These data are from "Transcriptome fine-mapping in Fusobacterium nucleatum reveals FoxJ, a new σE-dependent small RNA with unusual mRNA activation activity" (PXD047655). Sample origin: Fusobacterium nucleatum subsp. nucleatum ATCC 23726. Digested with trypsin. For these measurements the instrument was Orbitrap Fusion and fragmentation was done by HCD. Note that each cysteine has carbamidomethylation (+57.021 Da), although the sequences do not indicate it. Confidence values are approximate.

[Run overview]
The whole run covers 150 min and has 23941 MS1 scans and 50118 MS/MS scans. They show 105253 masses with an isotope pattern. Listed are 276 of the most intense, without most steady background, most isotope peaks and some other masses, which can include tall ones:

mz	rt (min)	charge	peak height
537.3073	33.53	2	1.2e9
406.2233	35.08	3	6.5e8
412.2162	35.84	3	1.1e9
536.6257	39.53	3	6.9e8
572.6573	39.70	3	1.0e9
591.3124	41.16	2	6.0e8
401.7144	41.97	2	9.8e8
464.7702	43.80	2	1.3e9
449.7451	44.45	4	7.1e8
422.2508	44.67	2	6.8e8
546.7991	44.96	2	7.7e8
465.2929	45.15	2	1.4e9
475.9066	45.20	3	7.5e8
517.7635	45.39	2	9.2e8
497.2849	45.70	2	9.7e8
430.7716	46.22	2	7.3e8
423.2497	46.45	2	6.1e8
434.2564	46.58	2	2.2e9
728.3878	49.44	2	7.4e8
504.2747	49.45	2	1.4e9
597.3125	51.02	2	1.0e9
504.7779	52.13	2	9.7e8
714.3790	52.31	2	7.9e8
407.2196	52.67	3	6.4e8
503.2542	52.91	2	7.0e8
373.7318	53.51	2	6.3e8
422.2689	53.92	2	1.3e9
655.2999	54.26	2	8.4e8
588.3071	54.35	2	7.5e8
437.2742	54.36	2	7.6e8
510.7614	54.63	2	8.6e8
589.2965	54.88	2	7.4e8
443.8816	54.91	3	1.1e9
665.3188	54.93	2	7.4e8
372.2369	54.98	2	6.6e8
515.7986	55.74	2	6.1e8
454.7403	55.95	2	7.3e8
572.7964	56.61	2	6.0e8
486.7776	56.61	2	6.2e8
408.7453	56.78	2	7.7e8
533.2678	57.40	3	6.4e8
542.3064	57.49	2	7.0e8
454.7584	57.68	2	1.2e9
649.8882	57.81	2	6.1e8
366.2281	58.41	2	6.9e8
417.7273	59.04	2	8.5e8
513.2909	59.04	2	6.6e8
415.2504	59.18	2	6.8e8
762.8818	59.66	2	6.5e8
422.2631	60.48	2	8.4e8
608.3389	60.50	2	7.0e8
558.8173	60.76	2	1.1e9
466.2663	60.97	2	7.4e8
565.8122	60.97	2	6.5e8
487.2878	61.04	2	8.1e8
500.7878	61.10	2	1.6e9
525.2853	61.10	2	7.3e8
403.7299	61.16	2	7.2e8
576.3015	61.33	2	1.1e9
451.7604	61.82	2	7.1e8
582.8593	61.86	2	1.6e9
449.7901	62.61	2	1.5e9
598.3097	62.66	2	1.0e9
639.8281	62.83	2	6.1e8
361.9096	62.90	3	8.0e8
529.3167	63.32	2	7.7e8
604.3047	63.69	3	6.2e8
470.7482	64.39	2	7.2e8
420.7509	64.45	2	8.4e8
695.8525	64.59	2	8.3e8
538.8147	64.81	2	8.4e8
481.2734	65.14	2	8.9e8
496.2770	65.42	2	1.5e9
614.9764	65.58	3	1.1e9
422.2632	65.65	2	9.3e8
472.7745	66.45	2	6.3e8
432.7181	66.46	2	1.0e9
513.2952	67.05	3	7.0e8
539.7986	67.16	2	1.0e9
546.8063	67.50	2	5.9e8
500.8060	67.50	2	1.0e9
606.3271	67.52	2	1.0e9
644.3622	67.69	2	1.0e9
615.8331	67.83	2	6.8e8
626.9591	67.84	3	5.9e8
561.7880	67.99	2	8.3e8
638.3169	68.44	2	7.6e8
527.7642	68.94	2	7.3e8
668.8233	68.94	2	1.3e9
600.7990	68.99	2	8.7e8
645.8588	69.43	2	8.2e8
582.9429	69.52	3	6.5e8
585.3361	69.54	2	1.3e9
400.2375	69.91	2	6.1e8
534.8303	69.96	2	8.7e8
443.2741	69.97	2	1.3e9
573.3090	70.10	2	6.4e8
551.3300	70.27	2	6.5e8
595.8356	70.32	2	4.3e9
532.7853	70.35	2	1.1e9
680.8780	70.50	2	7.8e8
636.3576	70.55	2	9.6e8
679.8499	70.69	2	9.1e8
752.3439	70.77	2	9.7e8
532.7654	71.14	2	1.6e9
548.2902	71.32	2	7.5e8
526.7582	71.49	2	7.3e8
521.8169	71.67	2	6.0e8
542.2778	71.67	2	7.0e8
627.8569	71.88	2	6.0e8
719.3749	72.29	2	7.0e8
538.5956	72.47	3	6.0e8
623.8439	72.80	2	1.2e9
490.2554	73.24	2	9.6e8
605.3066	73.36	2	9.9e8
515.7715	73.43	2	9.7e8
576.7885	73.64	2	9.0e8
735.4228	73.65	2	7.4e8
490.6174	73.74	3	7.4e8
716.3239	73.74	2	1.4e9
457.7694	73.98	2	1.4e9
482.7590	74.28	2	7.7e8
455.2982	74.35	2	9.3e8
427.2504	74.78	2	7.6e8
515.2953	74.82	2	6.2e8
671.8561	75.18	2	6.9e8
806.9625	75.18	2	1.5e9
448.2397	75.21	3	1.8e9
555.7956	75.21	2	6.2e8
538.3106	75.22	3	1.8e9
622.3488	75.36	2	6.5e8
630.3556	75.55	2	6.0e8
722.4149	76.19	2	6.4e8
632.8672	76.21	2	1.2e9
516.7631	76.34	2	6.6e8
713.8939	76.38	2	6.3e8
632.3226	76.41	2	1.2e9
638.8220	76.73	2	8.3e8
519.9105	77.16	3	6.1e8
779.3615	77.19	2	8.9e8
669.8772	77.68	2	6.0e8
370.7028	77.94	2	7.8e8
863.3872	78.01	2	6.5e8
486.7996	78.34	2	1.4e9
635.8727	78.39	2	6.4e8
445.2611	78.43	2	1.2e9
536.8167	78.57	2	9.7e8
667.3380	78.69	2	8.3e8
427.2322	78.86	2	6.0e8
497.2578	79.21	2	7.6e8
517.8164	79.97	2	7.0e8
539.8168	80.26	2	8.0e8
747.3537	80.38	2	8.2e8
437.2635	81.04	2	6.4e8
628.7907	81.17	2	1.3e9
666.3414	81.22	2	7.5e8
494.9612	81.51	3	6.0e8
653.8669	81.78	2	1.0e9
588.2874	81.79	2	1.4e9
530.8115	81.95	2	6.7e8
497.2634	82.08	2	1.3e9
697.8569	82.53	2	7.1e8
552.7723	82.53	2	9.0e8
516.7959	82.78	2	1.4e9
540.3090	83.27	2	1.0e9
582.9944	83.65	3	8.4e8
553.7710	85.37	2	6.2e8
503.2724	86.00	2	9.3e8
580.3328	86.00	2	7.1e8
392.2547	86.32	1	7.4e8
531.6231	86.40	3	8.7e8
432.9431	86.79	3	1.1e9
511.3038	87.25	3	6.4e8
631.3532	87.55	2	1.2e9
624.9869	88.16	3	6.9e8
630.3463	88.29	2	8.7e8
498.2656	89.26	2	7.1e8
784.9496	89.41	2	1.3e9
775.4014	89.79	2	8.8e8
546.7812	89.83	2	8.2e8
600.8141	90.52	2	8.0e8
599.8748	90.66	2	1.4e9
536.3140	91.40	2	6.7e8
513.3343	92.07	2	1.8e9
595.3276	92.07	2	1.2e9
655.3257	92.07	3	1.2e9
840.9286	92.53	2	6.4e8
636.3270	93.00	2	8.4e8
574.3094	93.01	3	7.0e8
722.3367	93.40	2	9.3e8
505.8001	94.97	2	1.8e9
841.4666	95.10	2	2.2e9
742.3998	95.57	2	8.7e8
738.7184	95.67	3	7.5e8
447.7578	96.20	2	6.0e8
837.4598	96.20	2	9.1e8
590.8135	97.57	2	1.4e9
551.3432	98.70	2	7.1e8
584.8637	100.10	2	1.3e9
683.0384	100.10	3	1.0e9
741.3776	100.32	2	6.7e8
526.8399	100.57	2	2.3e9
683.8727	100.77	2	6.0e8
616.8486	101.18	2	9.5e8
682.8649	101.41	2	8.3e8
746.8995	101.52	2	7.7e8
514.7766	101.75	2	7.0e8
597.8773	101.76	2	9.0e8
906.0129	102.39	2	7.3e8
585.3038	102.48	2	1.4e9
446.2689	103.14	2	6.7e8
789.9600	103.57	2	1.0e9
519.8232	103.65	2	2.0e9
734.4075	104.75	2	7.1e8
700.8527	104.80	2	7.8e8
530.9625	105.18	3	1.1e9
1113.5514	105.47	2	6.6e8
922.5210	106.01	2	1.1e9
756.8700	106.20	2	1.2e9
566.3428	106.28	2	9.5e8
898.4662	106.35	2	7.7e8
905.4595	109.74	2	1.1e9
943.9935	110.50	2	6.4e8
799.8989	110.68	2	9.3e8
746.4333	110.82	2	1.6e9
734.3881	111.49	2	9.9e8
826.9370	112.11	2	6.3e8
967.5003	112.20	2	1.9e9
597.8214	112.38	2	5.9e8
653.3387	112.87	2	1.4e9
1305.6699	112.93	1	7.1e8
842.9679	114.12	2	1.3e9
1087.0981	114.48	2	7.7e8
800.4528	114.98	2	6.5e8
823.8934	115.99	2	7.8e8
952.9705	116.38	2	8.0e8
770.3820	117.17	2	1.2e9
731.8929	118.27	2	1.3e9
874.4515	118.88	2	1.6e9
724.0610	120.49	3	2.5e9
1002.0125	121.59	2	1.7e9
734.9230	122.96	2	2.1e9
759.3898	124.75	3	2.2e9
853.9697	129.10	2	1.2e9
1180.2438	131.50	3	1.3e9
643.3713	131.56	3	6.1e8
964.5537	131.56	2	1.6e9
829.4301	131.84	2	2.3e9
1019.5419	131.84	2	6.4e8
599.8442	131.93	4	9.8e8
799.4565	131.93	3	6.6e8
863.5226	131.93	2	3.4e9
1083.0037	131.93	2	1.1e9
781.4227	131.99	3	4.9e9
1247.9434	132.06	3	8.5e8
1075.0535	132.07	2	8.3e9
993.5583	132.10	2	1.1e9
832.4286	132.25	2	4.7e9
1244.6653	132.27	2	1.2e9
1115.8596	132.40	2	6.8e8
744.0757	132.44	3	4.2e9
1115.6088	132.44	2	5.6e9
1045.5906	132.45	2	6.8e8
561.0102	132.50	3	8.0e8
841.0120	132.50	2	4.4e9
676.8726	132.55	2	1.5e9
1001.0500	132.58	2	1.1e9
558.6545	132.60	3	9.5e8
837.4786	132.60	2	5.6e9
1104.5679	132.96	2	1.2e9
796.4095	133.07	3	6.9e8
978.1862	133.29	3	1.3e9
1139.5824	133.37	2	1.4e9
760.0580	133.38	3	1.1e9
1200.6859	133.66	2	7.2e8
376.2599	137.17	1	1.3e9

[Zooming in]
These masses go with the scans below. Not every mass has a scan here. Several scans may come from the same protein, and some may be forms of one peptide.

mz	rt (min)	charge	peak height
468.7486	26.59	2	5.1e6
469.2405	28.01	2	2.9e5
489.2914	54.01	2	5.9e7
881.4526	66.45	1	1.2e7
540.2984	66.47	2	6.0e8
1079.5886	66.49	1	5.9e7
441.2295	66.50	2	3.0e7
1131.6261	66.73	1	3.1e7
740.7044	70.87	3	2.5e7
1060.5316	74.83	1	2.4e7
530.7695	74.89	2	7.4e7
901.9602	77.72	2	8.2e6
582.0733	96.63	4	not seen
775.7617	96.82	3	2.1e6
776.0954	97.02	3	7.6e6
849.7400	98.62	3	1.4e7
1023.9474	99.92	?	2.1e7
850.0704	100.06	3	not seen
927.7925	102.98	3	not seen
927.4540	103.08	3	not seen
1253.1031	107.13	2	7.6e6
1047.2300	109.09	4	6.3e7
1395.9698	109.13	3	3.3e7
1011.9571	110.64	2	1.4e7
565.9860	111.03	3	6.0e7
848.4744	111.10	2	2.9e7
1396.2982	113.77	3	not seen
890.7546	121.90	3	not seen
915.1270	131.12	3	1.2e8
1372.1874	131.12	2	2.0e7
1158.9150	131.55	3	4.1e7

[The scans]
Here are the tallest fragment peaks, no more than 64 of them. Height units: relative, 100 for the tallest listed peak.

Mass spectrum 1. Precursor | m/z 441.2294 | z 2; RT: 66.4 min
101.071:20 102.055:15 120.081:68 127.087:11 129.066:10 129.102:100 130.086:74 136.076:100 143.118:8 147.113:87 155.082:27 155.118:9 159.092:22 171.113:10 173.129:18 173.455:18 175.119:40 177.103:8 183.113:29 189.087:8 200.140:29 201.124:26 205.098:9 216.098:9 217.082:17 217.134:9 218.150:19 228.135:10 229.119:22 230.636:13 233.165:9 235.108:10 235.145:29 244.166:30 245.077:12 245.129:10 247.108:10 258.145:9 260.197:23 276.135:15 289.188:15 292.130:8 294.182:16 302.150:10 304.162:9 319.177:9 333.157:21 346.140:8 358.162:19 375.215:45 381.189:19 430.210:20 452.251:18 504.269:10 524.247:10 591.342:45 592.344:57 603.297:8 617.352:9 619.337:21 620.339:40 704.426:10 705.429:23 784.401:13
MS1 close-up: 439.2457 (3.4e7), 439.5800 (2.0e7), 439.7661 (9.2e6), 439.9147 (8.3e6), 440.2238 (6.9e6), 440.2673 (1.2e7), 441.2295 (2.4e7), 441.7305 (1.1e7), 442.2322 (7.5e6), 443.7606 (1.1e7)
Best hit: PGFQYAAK
ID confidence: 0.99
Could also be: none in contention
Ions assigned: imm(Q) (101.071), imm(F) (120.081), a2 (127.087), y1-H2O (129.102), y1-NH3 (130.086), imm(Y) (136.076), y1 (147.113), b2 (155.082), y2-H2O (200.140), y2-NH3 (201.124), y2 (218.150), y3 (289.188), b3 (302.150), internal GFQ (333.157), b4 (430.210), y4 (452.251), y7 (784.401)

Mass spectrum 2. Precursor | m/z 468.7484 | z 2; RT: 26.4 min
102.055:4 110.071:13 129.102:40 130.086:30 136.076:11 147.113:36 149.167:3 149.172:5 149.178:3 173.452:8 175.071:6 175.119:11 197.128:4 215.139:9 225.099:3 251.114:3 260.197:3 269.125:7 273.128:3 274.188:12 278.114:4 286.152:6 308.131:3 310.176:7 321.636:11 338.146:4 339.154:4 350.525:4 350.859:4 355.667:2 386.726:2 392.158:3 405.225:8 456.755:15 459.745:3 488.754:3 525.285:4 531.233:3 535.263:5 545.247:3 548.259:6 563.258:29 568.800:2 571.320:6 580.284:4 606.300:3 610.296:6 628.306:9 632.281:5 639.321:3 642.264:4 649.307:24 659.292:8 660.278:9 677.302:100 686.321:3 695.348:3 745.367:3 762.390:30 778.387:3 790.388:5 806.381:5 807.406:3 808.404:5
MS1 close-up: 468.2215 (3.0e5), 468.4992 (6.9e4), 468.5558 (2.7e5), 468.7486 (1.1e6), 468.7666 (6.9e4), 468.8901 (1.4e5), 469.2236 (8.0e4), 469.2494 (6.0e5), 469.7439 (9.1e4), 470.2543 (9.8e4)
Best hit: ERYNNIK
ID confidence: 0.90
Could also be: none in contention
Ions assigned: a1 (102.055), y1-H2O (129.102), y1-NH3 (130.086), imm(Y) (136.076), y1 (147.113), y2 (260.197), b2-NH3 (269.125), b4-H2O++ (273.128), internal YN (278.114), b2 (286.152), b5++ (339.154), internal YNN (392.158), precursor-H2O++ (459.745), a4 (535.263), b4-H2O (545.247), internal RYNN (548.259), b4 (563.258), a5 (649.307), b5-H2O (659.292), b5-NH3 (660.278), b5 (677.302), a6 (762.390), b6 (790.388)

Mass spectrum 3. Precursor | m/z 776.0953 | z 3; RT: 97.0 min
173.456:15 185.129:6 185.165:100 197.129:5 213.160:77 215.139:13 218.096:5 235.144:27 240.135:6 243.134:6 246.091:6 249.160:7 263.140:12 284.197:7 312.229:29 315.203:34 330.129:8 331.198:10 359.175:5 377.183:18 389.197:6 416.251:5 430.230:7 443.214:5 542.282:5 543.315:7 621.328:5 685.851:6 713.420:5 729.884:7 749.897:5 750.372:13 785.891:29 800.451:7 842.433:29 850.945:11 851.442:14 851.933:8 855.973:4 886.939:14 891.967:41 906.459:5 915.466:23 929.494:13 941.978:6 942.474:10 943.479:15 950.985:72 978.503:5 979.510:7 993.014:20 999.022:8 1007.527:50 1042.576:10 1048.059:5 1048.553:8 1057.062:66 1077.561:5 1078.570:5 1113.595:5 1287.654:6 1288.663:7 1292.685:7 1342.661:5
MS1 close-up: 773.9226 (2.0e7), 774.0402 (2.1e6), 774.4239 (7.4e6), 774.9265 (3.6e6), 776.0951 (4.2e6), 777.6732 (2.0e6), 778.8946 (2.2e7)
Best hit: VIVIAEEIVTEEEIRRDPSK at M+1
ID confidence: 0.90
Could also be: none in contention
Ions assigned: internal IA (185.129), a2 (185.165), b2 (213.160), internal EI-CO (215.139), internal EI (243.134), internal VIA (284.197), b3 (312.229), internal AEE (330.129), y3 (331.198), internal IAEE (443.214), y12++ (729.884), y14-NH3++ (842.433), y14++ (850.945), y14++ M+1 (851.442), y15-H2O++ (906.459), y15++ (915.466), y16-H2O++ (941.978), y16-NH3++ (942.474), y16++ (950.985), y17-NH3++ (999.022), y17++ (1007.527), y18-H2O++ (1048.059), y18-NH3++ (1048.553), y18++ (1057.062), y19++ (1113.595), y11-NH3 (1342.661)

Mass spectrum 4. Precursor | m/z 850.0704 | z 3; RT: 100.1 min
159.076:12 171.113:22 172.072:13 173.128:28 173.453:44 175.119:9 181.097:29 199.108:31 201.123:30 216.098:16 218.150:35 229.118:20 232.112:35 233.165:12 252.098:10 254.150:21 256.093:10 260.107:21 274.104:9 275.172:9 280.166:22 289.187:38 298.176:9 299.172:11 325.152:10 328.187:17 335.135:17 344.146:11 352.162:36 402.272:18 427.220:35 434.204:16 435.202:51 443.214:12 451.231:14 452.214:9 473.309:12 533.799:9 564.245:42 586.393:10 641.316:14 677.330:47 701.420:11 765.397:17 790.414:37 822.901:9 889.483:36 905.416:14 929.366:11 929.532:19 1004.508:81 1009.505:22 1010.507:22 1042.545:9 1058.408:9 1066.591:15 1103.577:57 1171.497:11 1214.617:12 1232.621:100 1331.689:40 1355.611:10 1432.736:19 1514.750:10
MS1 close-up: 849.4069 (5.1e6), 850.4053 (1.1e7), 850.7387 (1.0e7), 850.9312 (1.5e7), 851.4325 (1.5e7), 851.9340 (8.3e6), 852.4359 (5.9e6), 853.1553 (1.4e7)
Best hit: ASIN(deam)GTCSIEGDEFHDIDIAIAAK
ID confidence: 0.70
Could also be: ASINGTCSIEGDEFHDIDIAIAAK at M+1 (0.10); none of these (0.20)
Ions assigned for the first candidate: b2 (159.076), y2-NH3 (201.123), y2 (218.150), b3-H2O (254.150), y3 (289.187), y4 (402.272), y5 (473.309), y10++ (533.799), y6 (586.393), y7 (701.420), y9 (929.532), y10 (1066.591), y14 (1514.750)

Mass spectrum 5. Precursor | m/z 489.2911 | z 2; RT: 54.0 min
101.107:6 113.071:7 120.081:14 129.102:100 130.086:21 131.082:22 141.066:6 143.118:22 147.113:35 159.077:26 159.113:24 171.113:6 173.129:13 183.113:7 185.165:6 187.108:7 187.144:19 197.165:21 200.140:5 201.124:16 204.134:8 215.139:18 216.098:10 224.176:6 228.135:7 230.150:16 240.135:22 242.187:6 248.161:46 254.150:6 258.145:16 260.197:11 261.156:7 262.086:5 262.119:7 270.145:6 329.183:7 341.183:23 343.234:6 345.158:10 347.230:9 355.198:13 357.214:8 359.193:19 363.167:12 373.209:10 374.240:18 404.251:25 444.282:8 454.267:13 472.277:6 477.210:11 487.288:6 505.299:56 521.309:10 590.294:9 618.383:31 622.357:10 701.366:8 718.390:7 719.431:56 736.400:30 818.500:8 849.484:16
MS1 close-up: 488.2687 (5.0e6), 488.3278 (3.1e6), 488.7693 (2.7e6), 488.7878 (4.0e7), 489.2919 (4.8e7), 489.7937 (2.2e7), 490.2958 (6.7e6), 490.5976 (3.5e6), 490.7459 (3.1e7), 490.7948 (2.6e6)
Best hit: KINTFNLK
ID confidence: 0.99
Could also be: none in contention
Ions assigned: a1 (101.107), imm(F) (120.081), y1-H2O (129.102), y1-NH3 (130.086), y1 (147.113), b2-H2O (224.176), b2 (242.187), y2 (260.197), y4++ (261.156), internal INT (329.183), internal NTF-H2O (345.158), y3-NH3 (357.214), internal NTF (363.167), y3 (374.240), internal NTFN (477.210), y4 (521.309), y5 (622.357), b6-NH3 (701.366), b6 (718.390), y6 (736.400), y7 (849.484)
Likely interfering peptide: ASVTITGVTK/2 at m/z 488.79, with b2 (159.077), y2 (248.161), b3 (258.145), y3 (347.230), b4 (359.193), y4 (404.251), b5 (472.277), y5 (505.299), y6 (618.383), y7 (719.431), y8 (818.500)

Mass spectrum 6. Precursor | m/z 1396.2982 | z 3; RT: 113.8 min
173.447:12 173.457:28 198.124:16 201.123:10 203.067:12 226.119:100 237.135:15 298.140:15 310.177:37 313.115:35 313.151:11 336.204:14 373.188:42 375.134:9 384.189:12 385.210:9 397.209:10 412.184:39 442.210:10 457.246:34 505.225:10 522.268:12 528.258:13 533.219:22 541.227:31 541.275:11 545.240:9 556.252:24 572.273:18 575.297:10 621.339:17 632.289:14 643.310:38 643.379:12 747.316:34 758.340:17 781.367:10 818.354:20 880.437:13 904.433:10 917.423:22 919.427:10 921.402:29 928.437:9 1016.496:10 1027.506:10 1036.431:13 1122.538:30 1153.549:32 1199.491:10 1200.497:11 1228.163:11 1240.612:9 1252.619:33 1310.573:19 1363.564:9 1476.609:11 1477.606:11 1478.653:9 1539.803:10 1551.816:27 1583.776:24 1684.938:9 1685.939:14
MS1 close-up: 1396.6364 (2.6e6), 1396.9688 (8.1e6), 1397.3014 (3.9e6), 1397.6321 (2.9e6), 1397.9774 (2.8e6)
Best hit: N(deam)SIPQFCVDAVVHVPYGTHPSQLYNYYDYDADFYK
ID confidence: 0.45
Could also be: NSIPQFCVDAVVHVPYGTHPSQLYNYYDYDADFYK at M+1 (0.15); none of these (0.40)
Ions assigned for the first candidate: b2 (203.067), b3-H2O (298.140), y2 (310.177), y5-H2O++ (313.151), internal VVH (336.204), internal PQF (373.188), internal CVD (375.134), internal VDAV (385.210), y3 (457.246), internal PQFC (533.219), internal PYGTH (556.252), y4 (572.273), internal PQFCV (632.289), y5 (643.310), internal PQFCVD (747.316), y6 (758.340), y7 (921.402), y8 (1036.431), y9 (1199.491), y9 M+1 (1200.497), y21++ (1310.573), y11 (1476.609), y11 M+1 (1477.606)

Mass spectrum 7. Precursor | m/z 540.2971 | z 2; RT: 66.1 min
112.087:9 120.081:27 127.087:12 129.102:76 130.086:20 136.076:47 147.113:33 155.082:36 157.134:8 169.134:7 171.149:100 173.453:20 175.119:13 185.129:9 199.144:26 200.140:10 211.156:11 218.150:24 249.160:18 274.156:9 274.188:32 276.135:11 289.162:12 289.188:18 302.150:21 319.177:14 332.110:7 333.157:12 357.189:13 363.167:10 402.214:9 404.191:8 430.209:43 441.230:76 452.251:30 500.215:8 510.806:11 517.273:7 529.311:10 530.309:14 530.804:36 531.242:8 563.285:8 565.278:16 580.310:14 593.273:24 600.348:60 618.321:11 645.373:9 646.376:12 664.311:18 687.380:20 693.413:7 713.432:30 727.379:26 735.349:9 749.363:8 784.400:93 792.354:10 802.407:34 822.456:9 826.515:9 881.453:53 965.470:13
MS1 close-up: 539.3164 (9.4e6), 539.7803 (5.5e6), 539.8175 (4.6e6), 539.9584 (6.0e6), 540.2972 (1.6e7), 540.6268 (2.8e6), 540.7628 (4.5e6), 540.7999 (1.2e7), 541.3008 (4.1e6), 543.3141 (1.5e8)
Compared with scan 1, this peptide measures about 198.14 Da heavier. The peaks in common include scan 1's y1, y2, y3, y4 and y7.
Best hit: VVPGFQYAAK
ID confidence: 0.99
Could also be: none in contention
Ions assigned: imm(F) (120.081), internal PG-CO (127.087), y1-H2O (129.102), y1-NH3 (130.086), imm(Y) (136.076), y1 (147.113), internal PG (155.082), a2 (171.149), b2 (199.144), y2-H2O (200.140), y2 (218.150), internal FQ (276.135), y3 (289.188), internal PGF (302.150), internal GFQ (333.157), internal QYA (363.167), internal PGFQ (430.209), y8++ (441.230), y4 (452.251), y5-NH3 (563.285), y5 (580.310), internal PGFQY (593.273), internal PGFQYA (664.311), y6 (727.379), y7 (784.400), y8 (881.453)

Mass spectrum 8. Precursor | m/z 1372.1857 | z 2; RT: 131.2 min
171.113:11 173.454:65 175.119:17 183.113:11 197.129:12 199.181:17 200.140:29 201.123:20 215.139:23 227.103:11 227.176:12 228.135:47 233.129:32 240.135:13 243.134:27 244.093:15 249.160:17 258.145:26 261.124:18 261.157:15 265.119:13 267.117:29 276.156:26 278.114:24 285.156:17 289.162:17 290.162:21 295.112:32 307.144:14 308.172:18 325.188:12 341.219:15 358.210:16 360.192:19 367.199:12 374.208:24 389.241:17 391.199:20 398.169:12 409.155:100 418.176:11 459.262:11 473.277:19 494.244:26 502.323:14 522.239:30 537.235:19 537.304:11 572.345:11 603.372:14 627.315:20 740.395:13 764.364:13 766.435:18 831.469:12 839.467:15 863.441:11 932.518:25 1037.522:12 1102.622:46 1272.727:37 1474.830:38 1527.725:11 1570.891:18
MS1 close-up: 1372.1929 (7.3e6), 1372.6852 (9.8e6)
Best hit: MYNILEVANSHGGDISYLYTLIEK
ID confidence: 0.90
Could also be: none in contention
Ions assigned: y2-H2O (258.145), a2 (267.117), y2 (276.156), internal VAN (285.156), b2 (295.112), internal NIL (341.219), y3 (389.241), internal YNI (391.199), b3 (409.155), a4 (494.244), y4 (502.323), b4 (522.239), y5 (603.372), b6 (764.364), y6 (766.435), b7 (863.441)

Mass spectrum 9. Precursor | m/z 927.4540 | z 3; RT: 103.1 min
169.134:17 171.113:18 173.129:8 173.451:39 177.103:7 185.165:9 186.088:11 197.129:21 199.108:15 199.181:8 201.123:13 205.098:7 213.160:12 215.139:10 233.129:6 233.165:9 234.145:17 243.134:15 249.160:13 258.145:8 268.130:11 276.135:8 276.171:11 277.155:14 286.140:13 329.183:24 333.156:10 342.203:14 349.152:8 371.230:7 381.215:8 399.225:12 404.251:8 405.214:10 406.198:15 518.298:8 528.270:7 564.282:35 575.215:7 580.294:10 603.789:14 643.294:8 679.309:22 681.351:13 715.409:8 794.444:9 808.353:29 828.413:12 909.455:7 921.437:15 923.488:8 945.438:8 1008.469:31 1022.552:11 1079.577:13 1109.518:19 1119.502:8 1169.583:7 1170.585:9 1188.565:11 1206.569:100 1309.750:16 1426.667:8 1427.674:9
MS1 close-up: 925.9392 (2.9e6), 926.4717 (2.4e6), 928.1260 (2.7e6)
Best hit: FKEIYLEVGFQGYPTSIEDCGISK
ID confidence: 0.99
Could also be: none in contention
Ions assigned: internal GI (171.113), internal SI-CO (173.129), internal GF-CO (177.103), internal QG (186.088), internal PT (199.108), internal SI (201.123), internal GF (205.098), internal EI-CO (215.139), y2 (234.145), internal EI (243.134), internal IY-CO (249.160), internal KE (258.145), internal EVG-H2O (268.130), internal FQ (276.135), b2 (276.171), internal IY (277.155), internal EVG (286.140), internal GFQ (333.156), internal LEV (342.203), internal QGY (349.152), internal KEI (371.230), internal LEVG (399.225), y4 (404.251), b3 (405.214), internal EIY (406.198), b4 (518.298), internal PTSIE (528.270), y5 (564.282), y11++ (603.789), internal PTSIED (643.294), y6 (679.309), b6 (794.444), y7 (808.353), y8 (921.437), b7 (923.488), y9 (1008.469), b8 (1022.552), b9 (1079.577), y10 (1109.518), y11 (1206.569), y13 (1426.667), y13 M+1 (1427.674)

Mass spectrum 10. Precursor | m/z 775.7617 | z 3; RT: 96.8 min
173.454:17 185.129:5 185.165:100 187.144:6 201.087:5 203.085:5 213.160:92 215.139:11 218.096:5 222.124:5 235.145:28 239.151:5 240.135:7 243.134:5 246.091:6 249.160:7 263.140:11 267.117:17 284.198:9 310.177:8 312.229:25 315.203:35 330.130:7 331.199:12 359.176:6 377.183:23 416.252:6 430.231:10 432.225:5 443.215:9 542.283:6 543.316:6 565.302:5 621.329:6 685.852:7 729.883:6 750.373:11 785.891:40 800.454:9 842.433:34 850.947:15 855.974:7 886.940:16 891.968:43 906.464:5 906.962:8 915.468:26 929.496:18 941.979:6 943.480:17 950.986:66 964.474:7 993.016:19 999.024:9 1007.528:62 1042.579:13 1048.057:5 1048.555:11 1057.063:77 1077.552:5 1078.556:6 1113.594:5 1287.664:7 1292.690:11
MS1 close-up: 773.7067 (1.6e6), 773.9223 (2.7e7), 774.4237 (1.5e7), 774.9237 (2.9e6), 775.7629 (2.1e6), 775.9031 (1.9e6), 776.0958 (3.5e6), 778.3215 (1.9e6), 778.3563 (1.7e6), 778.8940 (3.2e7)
Best hit: VIVIAEEIVTEEEIRRDPSK
ID confidence: 0.90
Could also be: none in contention
Ions assigned: internal IA (185.129), a2 (185.165), internal AE (201.087), b2 (213.160), internal EI-CO (215.139), internal EI (243.134), internal VIA (284.198), b3 (312.229), internal AEE (330.130), y3 (331.199), internal IAEE (443.215), y9++ (565.302), y12++ (729.883), y14-NH3++ (842.433), y14++ (850.947), y15-H2O++ (906.464), y15-NH3++ (906.962), y15++ (915.468), y16-H2O++ (941.979), y16++ (950.986), y17-NH3++ (999.024), y17++ (1007.528), y18-H2O++ (1048.057), y18-NH3++ (1048.555), y18++ (1057.063)

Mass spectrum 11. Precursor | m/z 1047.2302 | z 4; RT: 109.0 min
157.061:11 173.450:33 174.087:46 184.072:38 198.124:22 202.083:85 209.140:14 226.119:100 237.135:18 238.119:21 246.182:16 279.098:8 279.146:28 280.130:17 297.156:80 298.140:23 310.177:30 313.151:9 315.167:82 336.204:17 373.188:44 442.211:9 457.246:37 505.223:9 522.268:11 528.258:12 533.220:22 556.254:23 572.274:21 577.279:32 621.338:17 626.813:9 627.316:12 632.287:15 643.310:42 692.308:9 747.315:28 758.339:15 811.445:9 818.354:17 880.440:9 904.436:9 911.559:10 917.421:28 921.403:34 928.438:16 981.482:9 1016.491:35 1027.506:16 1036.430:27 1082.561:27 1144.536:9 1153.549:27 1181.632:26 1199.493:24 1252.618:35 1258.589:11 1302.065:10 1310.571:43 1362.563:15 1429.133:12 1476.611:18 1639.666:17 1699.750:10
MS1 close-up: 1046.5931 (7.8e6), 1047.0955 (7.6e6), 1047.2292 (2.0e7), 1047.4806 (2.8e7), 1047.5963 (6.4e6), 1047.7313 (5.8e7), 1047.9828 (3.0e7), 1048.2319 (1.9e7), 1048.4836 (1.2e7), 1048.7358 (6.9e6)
Best hit: NSIPQFCVDAVVHVPYGTHPSQLYNYYDYDADFYK
ID confidence: 0.90
Could also be: none in contention
Ions assigned: a2 (174.087), b2-H2O (184.072), internal PQ-CO (198.124), b2 (202.083), internal VH-CO (209.140), internal PQ (226.119), internal VH (237.135), internal YD (279.098), b3-H2O (297.156), b3-NH3 (298.140), y2 (310.177), y5-H2O++ (313.151), b3 (315.167), internal VVH (336.204), internal PQF (373.188), y3 (457.246), b5-H2O (522.268), internal PQFC (533.220), internal PYGTH (556.254), y4 (572.274), internal PQFCV (632.287), y5 (643.310), internal PQFCVD (747.315), y6 (758.339), y7 (921.403), b8-H2O (928.438), y8 (1036.430), b21++ (1153.549), y9 (1199.493), y21-NH3++ (1302.065), y21++ (1310.571), y10 (1362.563), y11 (1476.611), y12 (1639.666)
Likely interfering peptide: NIANRIEGVDVPLLNLDVK/2 at m/z 1046.59, with y2 (246.182), b7 (811.445), y8 (911.559), b10 (1082.561), b11 (1181.632)

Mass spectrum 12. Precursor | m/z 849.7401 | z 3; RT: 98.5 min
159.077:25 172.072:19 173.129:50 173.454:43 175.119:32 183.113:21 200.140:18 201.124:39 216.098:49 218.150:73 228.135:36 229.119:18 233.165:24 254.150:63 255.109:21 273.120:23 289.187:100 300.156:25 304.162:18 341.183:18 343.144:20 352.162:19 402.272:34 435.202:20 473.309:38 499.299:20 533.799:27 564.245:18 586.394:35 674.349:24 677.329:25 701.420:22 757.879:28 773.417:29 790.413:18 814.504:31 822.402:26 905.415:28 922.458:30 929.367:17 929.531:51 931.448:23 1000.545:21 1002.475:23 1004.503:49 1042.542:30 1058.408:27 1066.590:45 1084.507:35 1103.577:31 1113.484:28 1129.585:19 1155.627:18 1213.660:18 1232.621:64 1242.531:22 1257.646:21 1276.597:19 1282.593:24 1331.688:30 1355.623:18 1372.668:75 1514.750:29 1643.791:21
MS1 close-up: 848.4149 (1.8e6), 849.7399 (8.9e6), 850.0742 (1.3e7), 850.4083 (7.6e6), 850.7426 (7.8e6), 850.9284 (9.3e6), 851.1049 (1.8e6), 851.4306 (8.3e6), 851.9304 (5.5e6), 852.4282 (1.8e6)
Best hit: ASINGTCSIEGDEFHDIDIAIAAK
ID confidence: 0.99
Could also be: none in contention
Ions assigned: b2 (159.077), y2-H2O (200.140), y2-NH3 (201.124), y2 (218.150), b3-H2O (254.150), internal NGT-H2O (255.109), internal NGT (273.120), y3 (289.187), internal IEG (300.156), y4 (402.272), y5 (473.309), y10++ (533.799), y6 (586.394), y7 (701.420), y14++ (757.879), y8 (814.504), y15++ (822.402), y17++ (922.458), y9 (929.531), y18++ (1002.475), y10 (1066.590), y11 (1213.660), y14 (1514.750), y15 (1643.791)

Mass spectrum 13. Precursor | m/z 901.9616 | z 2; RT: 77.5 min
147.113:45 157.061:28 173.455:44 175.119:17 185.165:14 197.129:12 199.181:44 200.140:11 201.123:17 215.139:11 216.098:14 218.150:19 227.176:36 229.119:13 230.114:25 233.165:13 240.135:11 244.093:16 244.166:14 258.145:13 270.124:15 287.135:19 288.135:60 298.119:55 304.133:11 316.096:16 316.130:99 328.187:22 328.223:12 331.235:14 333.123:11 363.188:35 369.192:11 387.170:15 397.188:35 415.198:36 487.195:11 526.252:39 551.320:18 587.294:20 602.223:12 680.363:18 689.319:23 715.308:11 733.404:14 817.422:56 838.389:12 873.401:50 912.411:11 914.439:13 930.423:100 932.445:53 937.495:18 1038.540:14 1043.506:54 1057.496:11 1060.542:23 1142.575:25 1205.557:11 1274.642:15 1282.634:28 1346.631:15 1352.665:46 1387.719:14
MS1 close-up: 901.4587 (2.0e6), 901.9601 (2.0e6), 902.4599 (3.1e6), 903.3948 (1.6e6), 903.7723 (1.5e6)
Best hit: EWVIDVKDHEGYLAK at M+1
ID confidence: 0.99
Could also be: none in contention
Ions assigned: y1 (147.113), y2-H2O (200.140), y2-NH3 (201.123), y2 (218.150), internal ID (229.119), a2 (288.135), b2-H2O (298.119), b2 (316.130), internal VID (328.187), y3 (331.235), b3-H2O (397.188), b3 (415.198), internal HEGY (487.195), y5 (551.320), y6 (680.363), y7 (817.422), y8-H2O (914.439), y8 (932.445), y9 (1060.542), y10-NH3 (1142.575), y11 (1274.642), y12 (1387.719)

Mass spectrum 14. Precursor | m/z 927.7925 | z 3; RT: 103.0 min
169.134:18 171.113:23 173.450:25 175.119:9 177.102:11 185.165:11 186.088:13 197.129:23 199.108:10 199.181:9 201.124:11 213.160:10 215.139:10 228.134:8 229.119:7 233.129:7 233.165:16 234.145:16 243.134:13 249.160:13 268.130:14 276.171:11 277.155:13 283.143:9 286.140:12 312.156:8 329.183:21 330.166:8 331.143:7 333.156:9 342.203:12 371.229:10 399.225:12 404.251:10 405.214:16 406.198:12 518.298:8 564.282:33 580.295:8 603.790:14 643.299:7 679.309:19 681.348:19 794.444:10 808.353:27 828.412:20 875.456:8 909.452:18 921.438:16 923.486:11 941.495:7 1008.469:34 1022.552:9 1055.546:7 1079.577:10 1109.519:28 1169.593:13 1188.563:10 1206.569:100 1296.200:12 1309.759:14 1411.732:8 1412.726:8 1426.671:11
Best hit: FKEIYLEVGFQGYPTSIEDCGISK at M+1
ID confidence: 0.95
Could also be: none in contention
Ions assigned: internal GI (171.113), internal QG (186.088), internal PT (199.108), internal SI (201.124), internal EI-CO (215.139), internal EV (229.119), y2 (234.145), internal EI (243.134), internal IY-CO (249.160), internal EVG-H2O (268.130), b2 (276.171), internal IY (277.155), internal EVG (286.140), internal SIE-H2O (312.156), internal SIE (330.166), internal CGI (331.143), internal GFQ (333.156), internal LEV (342.203), internal KEI (371.229), internal LEVG (399.225), y4 (404.251), b3 (405.214), internal EIY (406.198), b4 (518.298), y5 (564.282), y11++ (603.790), internal PTSIED (643.299), y6 (679.309), b6 (794.444), y7 (808.353), y8 (921.438), b7 (923.486), y9 (1008.469), b8 (1022.552), b9 (1079.577), y10 (1109.519), y11 (1206.569), b12 (1411.732), b12 M+1 (1412.726)

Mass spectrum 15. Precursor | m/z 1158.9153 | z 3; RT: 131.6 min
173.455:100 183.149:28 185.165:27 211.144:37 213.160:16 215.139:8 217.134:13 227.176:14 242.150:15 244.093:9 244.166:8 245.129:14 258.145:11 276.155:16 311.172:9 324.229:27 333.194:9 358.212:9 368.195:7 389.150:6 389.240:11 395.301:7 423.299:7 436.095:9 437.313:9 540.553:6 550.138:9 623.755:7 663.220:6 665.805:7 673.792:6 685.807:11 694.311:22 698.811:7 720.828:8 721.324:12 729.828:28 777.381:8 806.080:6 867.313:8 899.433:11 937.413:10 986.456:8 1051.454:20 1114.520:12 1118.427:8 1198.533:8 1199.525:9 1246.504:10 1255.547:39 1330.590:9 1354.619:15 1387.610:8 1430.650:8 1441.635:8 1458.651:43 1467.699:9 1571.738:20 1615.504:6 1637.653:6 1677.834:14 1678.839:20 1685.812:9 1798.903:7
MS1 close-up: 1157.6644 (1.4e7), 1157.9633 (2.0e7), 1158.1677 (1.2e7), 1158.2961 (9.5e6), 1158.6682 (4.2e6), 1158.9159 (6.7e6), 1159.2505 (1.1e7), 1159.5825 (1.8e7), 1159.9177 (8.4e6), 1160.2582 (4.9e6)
Best hit: IVFADHTDSQTDGAIILPLLVGFNCCDIIEK
ID confidence: 0.99
Could also be: none in contention
Ions assigned: internal LP-CO (183.149), a2 (185.165), internal LP (211.144), b2 (213.160), internal II (227.176), internal GAI (242.150), internal DGA (244.093), y2-H2O (258.145), y2 (276.155), internal ILP (324.229), internal CDI (389.150), y3 (389.240), internal PLLV (423.299), internal CCD (436.095), internal IILP (437.313), internal NCCD (550.138), b12++ (665.805), b13++ (694.311), b14-H2O++ (720.828), b14-H2O++ M+1 (721.324), b14++ (729.828), y6 (777.381), b8 (899.433), y7 (937.413), b9 (986.456), y8 (1051.454), b10 (1114.520), y9 (1198.533), y10 (1255.547), b12 (1330.590), y11 (1354.619), b13 (1387.610), a14 (1430.650), b14-NH3 (1441.635), b14 (1458.651), y12 (1467.699), b15 (1571.738), y14 (1677.834), y14 M+1 (1678.839)

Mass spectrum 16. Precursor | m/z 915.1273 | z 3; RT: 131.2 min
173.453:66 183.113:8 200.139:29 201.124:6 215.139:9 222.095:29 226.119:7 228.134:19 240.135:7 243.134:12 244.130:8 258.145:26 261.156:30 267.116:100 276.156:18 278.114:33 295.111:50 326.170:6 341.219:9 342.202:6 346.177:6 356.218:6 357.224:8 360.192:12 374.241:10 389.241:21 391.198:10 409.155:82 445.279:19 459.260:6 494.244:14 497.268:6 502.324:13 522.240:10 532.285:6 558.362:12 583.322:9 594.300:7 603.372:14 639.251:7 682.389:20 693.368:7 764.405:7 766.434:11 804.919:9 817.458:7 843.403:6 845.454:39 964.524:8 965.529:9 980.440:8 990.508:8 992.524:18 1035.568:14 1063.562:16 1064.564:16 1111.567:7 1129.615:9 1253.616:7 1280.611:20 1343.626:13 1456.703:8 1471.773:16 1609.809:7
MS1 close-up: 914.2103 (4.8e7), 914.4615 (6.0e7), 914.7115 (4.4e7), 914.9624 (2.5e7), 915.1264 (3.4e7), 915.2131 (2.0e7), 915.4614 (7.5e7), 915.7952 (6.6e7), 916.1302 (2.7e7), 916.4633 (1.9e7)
The same neutral mass as scan 8, in a different charge state and at about the same time. Recurring here: scan 8's b2, b3, b4, y2, y3, y4, y5 and y6.
Best hit: MYNILEVANSHGGDISYLYTLIEK
ID confidence: 0.99
Could also be: none in contention
Ions assigned: y2-H2O (258.145), a2 (267.116), y2 (276.156), b2 (295.111), internal NIL (341.219), internal LEV (342.202), internal ILE (356.218), y3 (389.241), internal YNI (391.198), b3 (409.155), a4 (494.244), y4 (502.324), b4 (522.240), y5 (603.372), y6 (766.434), y14++ (804.919), y18++ (990.508), y20++ (1111.567), y9 (1129.615), y13 (1471.773)

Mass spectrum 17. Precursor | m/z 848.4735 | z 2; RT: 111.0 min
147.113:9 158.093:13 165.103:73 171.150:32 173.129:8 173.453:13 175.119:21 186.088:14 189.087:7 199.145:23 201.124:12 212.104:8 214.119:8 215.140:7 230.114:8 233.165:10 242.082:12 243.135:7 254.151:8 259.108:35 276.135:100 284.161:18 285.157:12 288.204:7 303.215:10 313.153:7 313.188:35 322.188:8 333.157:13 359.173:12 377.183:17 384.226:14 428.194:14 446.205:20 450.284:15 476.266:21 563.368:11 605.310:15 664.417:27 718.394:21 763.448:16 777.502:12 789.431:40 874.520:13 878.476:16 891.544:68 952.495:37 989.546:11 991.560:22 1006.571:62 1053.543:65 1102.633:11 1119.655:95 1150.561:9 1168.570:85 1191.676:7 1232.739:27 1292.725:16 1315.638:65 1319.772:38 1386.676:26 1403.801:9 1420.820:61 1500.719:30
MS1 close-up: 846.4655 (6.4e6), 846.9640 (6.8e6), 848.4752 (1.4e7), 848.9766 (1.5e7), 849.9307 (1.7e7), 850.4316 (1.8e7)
Best hit: FQTSILDNLTIFRK
ID confidence: 0.99
Could also be: none in contention
Ions assigned: y1 (147.113), internal SI-CO (173.129), internal TS (189.087), internal SI (201.124), internal QT-H2O (212.104), internal LT (215.140), internal QT (230.114), b2-NH3 (259.108), b2 (276.135), y2 (303.215), b3-H2O (359.173), b3 (377.183), b4-H2O (446.205), y3 (450.284), y4 (563.368), y5 (664.417), y6 (777.502), y7-NH3 (874.520), y7 (891.544), y8-NH3 (989.546), y8 (1006.571), y9-NH3 (1102.633), y9 (1119.655), y10 (1232.739), y11 (1319.772), y12-NH3 (1403.801), y12 (1420.820)

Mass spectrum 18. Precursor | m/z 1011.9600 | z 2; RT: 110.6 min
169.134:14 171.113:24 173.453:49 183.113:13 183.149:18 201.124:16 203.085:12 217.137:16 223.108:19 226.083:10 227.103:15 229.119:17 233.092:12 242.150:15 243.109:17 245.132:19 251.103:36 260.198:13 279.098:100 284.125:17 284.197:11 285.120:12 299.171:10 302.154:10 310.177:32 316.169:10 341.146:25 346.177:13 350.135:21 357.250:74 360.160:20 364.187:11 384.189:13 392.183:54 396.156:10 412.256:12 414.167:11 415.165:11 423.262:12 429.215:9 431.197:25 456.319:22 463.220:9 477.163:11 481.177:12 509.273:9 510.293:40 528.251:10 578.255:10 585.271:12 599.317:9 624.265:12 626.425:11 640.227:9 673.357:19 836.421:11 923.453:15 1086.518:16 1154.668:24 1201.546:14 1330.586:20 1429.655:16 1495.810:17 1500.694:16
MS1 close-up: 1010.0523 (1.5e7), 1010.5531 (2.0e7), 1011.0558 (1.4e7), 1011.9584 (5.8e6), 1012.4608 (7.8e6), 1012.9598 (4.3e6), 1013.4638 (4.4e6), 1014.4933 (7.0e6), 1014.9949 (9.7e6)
Best hit: YDLMAVEDYSYYSLYK
ID confidence: 0.99
Could also be: none in contention
Ions assigned: a2 (251.103), b2 (279.098), internal MAV (302.154), y2 (310.177), internal LMA (316.169), internal DLM (360.160), a3 (364.187), b3 (392.183), internal YSY-H2O (396.156), internal YSY (414.167), y3 (423.262), internal DLMA (431.197), y4 (510.293), y5 (673.357), y6 (836.421), y7 (923.453), y8 (1086.518), y9 (1201.546), y10 (1330.586), y11 (1429.655), y12 (1500.694)

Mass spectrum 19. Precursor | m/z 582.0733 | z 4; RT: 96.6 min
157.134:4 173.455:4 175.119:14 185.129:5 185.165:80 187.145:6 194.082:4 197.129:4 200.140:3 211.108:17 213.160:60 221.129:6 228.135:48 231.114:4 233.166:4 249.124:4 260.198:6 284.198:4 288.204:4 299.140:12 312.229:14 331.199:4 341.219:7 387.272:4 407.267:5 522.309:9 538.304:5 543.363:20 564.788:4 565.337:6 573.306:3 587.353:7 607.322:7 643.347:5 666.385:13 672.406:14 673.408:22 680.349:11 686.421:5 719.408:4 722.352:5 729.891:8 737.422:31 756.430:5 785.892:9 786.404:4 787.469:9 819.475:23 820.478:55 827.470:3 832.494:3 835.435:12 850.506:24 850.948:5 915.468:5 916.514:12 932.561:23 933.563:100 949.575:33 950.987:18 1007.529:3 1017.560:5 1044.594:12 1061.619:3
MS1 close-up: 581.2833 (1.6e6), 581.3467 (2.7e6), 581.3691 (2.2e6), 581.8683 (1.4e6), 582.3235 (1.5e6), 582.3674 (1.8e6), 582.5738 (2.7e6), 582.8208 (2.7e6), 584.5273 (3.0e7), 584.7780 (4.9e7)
The same neutral mass as scan 10, at another charge and at about the same time. Shared peaks include that scan's b2, b3, y3, y14++, y15++, y16++ and y17++.
Best hit: VIVIAEEIVTEEEIRRDPSK
ID confidence: 0.90
Could also be: none in contention
Ions assigned: a2 (185.165), b2 (213.160), internal VIA (284.198), b3 (312.229), y3 (331.199), y11++ (680.349), y14++ (850.948), y15++ (915.468), y16++ (950.987), y17++ (1007.529)

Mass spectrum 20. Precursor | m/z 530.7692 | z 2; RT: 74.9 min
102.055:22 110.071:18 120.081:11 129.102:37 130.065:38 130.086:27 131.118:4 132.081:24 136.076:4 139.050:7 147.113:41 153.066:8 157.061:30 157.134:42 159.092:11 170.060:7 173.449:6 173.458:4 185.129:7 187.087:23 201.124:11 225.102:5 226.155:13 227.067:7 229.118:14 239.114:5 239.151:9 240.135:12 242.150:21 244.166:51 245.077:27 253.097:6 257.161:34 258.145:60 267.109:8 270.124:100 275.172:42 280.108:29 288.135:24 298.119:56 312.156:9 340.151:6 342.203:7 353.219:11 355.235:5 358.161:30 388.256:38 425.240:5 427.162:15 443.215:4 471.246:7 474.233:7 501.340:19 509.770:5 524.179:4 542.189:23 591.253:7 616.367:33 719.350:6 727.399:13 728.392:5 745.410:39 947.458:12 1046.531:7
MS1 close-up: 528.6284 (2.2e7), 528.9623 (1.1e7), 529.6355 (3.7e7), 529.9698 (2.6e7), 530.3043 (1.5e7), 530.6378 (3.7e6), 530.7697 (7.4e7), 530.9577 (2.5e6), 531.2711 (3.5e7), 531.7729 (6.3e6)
Best hit: EWEDIIQK
ID confidence: 0.99
Could also be: none in contention
Ions assigned: a1 (102.055), y1-H2O (129.102), y1-NH3 (130.086), y1 (147.113), imm(W) (159.092), y2-H2O (257.161), y2-NH3 (258.145), y2 (275.172), a2 (288.135), b2-H2O (298.119), internal EDI-H2O (340.151), internal DII (342.203), internal IIQ (355.235), internal EDI (358.161), y3 (388.256), b3-H2O (427.162), internal EDII (471.246), y4 (501.340), b4-H2O (542.189), y5 (616.367), y6-H2O (727.399), y6 (745.410)

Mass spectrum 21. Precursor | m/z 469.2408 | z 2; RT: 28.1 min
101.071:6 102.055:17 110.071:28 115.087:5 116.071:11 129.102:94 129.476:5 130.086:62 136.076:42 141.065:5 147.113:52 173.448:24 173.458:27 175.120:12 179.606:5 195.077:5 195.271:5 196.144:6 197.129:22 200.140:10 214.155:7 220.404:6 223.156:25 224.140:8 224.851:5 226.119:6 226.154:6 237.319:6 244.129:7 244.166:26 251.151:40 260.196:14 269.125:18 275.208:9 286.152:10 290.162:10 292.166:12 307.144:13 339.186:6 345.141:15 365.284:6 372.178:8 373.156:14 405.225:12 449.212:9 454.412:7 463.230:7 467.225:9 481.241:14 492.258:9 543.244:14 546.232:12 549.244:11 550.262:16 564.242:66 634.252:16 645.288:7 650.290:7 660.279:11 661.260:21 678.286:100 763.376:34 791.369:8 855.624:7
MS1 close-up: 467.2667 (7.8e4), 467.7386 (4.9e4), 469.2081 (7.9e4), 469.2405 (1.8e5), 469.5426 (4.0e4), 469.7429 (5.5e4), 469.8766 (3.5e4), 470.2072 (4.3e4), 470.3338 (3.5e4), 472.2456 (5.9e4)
Relative to scan 2, this peptide measures about 0.98 Da heavier. Shared peaks include that scan's b2, y1 and y2. Moved by the same mass: scan 2's b4 to 564.242, b5 to 678.286, b6 to 791.369.
Best hit: ERYN(deam)NIK
ID confidence: 0.98
Could also be: none in contention
Ions assigned: a1 (102.055), y1-H2O (129.102), y1-NH3 (130.086), imm(Y) (136.076), y1 (147.113), y2 (260.196), b2-NH3 (269.125), b2 (286.152), b3 (449.212), b4-H2O (546.232), internal RYN(deam)N (549.244), b4 (564.242), a5 (650.290), b5-H2O (660.279), b5-NH3 (661.260), b5 (678.286), a6 (763.376), b6 (791.369)

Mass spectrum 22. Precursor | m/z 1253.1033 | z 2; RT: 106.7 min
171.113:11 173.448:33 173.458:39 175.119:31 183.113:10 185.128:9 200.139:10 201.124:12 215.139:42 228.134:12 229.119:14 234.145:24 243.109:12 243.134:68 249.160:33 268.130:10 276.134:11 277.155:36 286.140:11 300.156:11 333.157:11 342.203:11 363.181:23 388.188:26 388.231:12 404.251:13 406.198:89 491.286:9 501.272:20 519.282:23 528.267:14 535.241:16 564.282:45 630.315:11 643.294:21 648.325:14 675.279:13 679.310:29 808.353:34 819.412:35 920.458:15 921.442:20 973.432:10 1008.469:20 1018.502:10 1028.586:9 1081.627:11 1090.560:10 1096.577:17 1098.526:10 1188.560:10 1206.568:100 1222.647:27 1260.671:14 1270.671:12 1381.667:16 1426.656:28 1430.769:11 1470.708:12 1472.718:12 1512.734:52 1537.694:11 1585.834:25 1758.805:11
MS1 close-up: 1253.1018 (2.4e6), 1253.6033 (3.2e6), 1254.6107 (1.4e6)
Against scan 9, the neutral mass is about 275.15 Da lighter. Recurring here: that scan's y4, y5, y6, y7, y8, y9, y11 and y13. Shifted by that mass: scan 9's b7 to 648.325 (b5 here).
Best hit: EIYLEVGFQGYPTSIEDCGISK
ID confidence: 0.99
Could also be: none in contention
Ions assigned: internal GI (171.113), internal SI-H2O (183.113), internal SI (201.124), a2 (215.139), internal EV (229.119), y2 (234.145), b2 (243.134), internal IY-CO (249.160), internal EVG-H2O (268.130), internal FQ (276.134), internal IY (277.155), internal EVG (286.140), internal GFQ (333.157), internal LEV (342.203), b3-H2O (388.188), y4 (404.251), b3 (406.198), a4 (491.286), b4-H2O (501.272), b4 (519.282), internal PTSIE (528.267), y5 (564.282), b5-H2O (630.315), internal PTSIED (643.294), b5 (648.325), y6 (679.310), y7 (808.353), y8 (921.442), y9 (1008.469), y11 (1206.568), y13 (1426.656), y14-NH3 (1537.694), y16 (1758.805)

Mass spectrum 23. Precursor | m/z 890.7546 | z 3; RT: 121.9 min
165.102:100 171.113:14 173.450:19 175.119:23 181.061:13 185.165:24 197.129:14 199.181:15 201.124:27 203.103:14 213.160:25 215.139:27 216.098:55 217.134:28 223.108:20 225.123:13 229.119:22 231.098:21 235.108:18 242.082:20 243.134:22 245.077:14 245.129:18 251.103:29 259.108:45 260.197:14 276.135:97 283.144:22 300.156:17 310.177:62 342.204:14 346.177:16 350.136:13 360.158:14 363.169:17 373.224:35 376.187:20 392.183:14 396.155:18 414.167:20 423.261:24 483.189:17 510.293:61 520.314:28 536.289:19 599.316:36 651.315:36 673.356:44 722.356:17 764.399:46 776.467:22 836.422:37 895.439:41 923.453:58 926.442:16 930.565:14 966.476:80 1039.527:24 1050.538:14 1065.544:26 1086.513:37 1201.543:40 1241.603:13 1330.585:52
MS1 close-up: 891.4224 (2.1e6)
Compared with scan 18, this peptide measures about 647.34 Da heavier. Recurring here: scan 18's y3, y4, y5, y6, y7, y8, y9 and y10. Moved by the same mass: scan 18's b2 to 926.442 (b7 here), b3 to 1039.527 (b8 here).
Best hit: FQPFKYDLMAVEDYSYYSLYK
ID confidence: 0.99
Could also be: none in contention
Ions assigned: b2-NH3 (259.108), b2 (276.135), internal AVE (300.156), y2 (310.177), internal DLM (360.158), internal PFK (373.224), internal YDL (392.183), internal YSY-H2O (396.155), internal YSY (414.167), y3 (423.261), y4 (510.293), internal PFKY (536.289), internal PFKYD (651.315), y5 (673.356), internal PFKYDL (764.399), y6 (836.422), y7 (923.453), b7 (926.442), b8 (1039.527), y8 (1086.513), y9 (1201.543), b10 (1241.603), y10 (1330.585)

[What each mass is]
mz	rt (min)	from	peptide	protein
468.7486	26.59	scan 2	ERYNNIK	spsF
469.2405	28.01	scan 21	ERYN(deam)NIK	spsF
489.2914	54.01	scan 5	KINTFNLK	spsF
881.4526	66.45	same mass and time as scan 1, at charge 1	PGFQYAAK	gctA
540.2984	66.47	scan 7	VVPGFQYAAK	gctA
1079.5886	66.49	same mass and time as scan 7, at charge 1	VVPGFQYAAK	gctA
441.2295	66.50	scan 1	PGFQYAAK	gctA
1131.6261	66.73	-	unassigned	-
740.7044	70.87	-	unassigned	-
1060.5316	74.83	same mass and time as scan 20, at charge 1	EWEDIIQK	spsF
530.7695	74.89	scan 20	EWEDIIQK	spsF
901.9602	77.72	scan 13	EWVIDVKDHEGYLAK at M+1	gctA
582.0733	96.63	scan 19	VIVIAEEIVTEEEIRRDPSK	gctA
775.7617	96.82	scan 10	VIVIAEEIVTEEEIRRDPSK	gctA
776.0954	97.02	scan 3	VIVIAEEIVTEEEIRRDPSK at M+1	gctA
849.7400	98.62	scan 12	ASINGTCSIEGDEFHDIDIAIAAK	gctA
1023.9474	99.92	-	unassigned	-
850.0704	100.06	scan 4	ASIN(deam)GTCSIEGDEFHDIDIAIAAK (uncertain)	gctA, if the peptide is right
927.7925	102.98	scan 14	FKEIYLEVGFQGYPTSIEDCGISK at M+1	spsF
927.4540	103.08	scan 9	FKEIYLEVGFQGYPTSIEDCGISK	spsF
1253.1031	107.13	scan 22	EIYLEVGFQGYPTSIEDCGISK	spsF
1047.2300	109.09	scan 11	NSIPQFCVDAVVHVPYGTHPSQLYNYYDYDADFYK	gctA
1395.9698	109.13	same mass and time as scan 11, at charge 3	NSIPQFCVDAVVHVPYGTHPSQLYNYYDYDADFYK	gctA
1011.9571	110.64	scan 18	YDLMAVEDYSYYSLYK	spsF
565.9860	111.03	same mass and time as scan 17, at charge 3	FQTSILDNLTIFRK	spsF
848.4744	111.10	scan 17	FQTSILDNLTIFRK	spsF
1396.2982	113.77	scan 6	N(deam)SIPQFCVDAVVHVPYGTHPSQLYNYYDYDADFYK (only a guess)	gctA, if the peptide is right
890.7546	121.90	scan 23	FQPFKYDLMAVEDYSYYSLYK	spsF
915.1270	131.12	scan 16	MYNILEVANSHGGDISYLYTLIEK	spsF
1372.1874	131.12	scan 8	MYNILEVANSHGGDISYLYTLIEK	spsF
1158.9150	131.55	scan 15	IVFADHTDSQTDGAIILPLLVGFNCCDIIEK	spsF

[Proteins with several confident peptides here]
- Scans 1, 3, 7, 10, 11, 12, 13 and 19: 6 peptides of Glutaconate CoA-transferase subunit A (gctA, D5RC25). These scans cover residues 184-207, 209-263, 281-295 and 306-315 of its 321 residues. Scans 4 and 6 may belong here too.
- Scans 2, 5, 8, 9, 14, 15, 16, 17, 18, 20, 21, 22 and 23: 10 peptides of Cytidylyltransferase (spsF, D5RFG0). These scans cover residues 3-26, 40-60, 68-75, 107-120, 123-130, 155-178 and 184-221 of its 595 residues.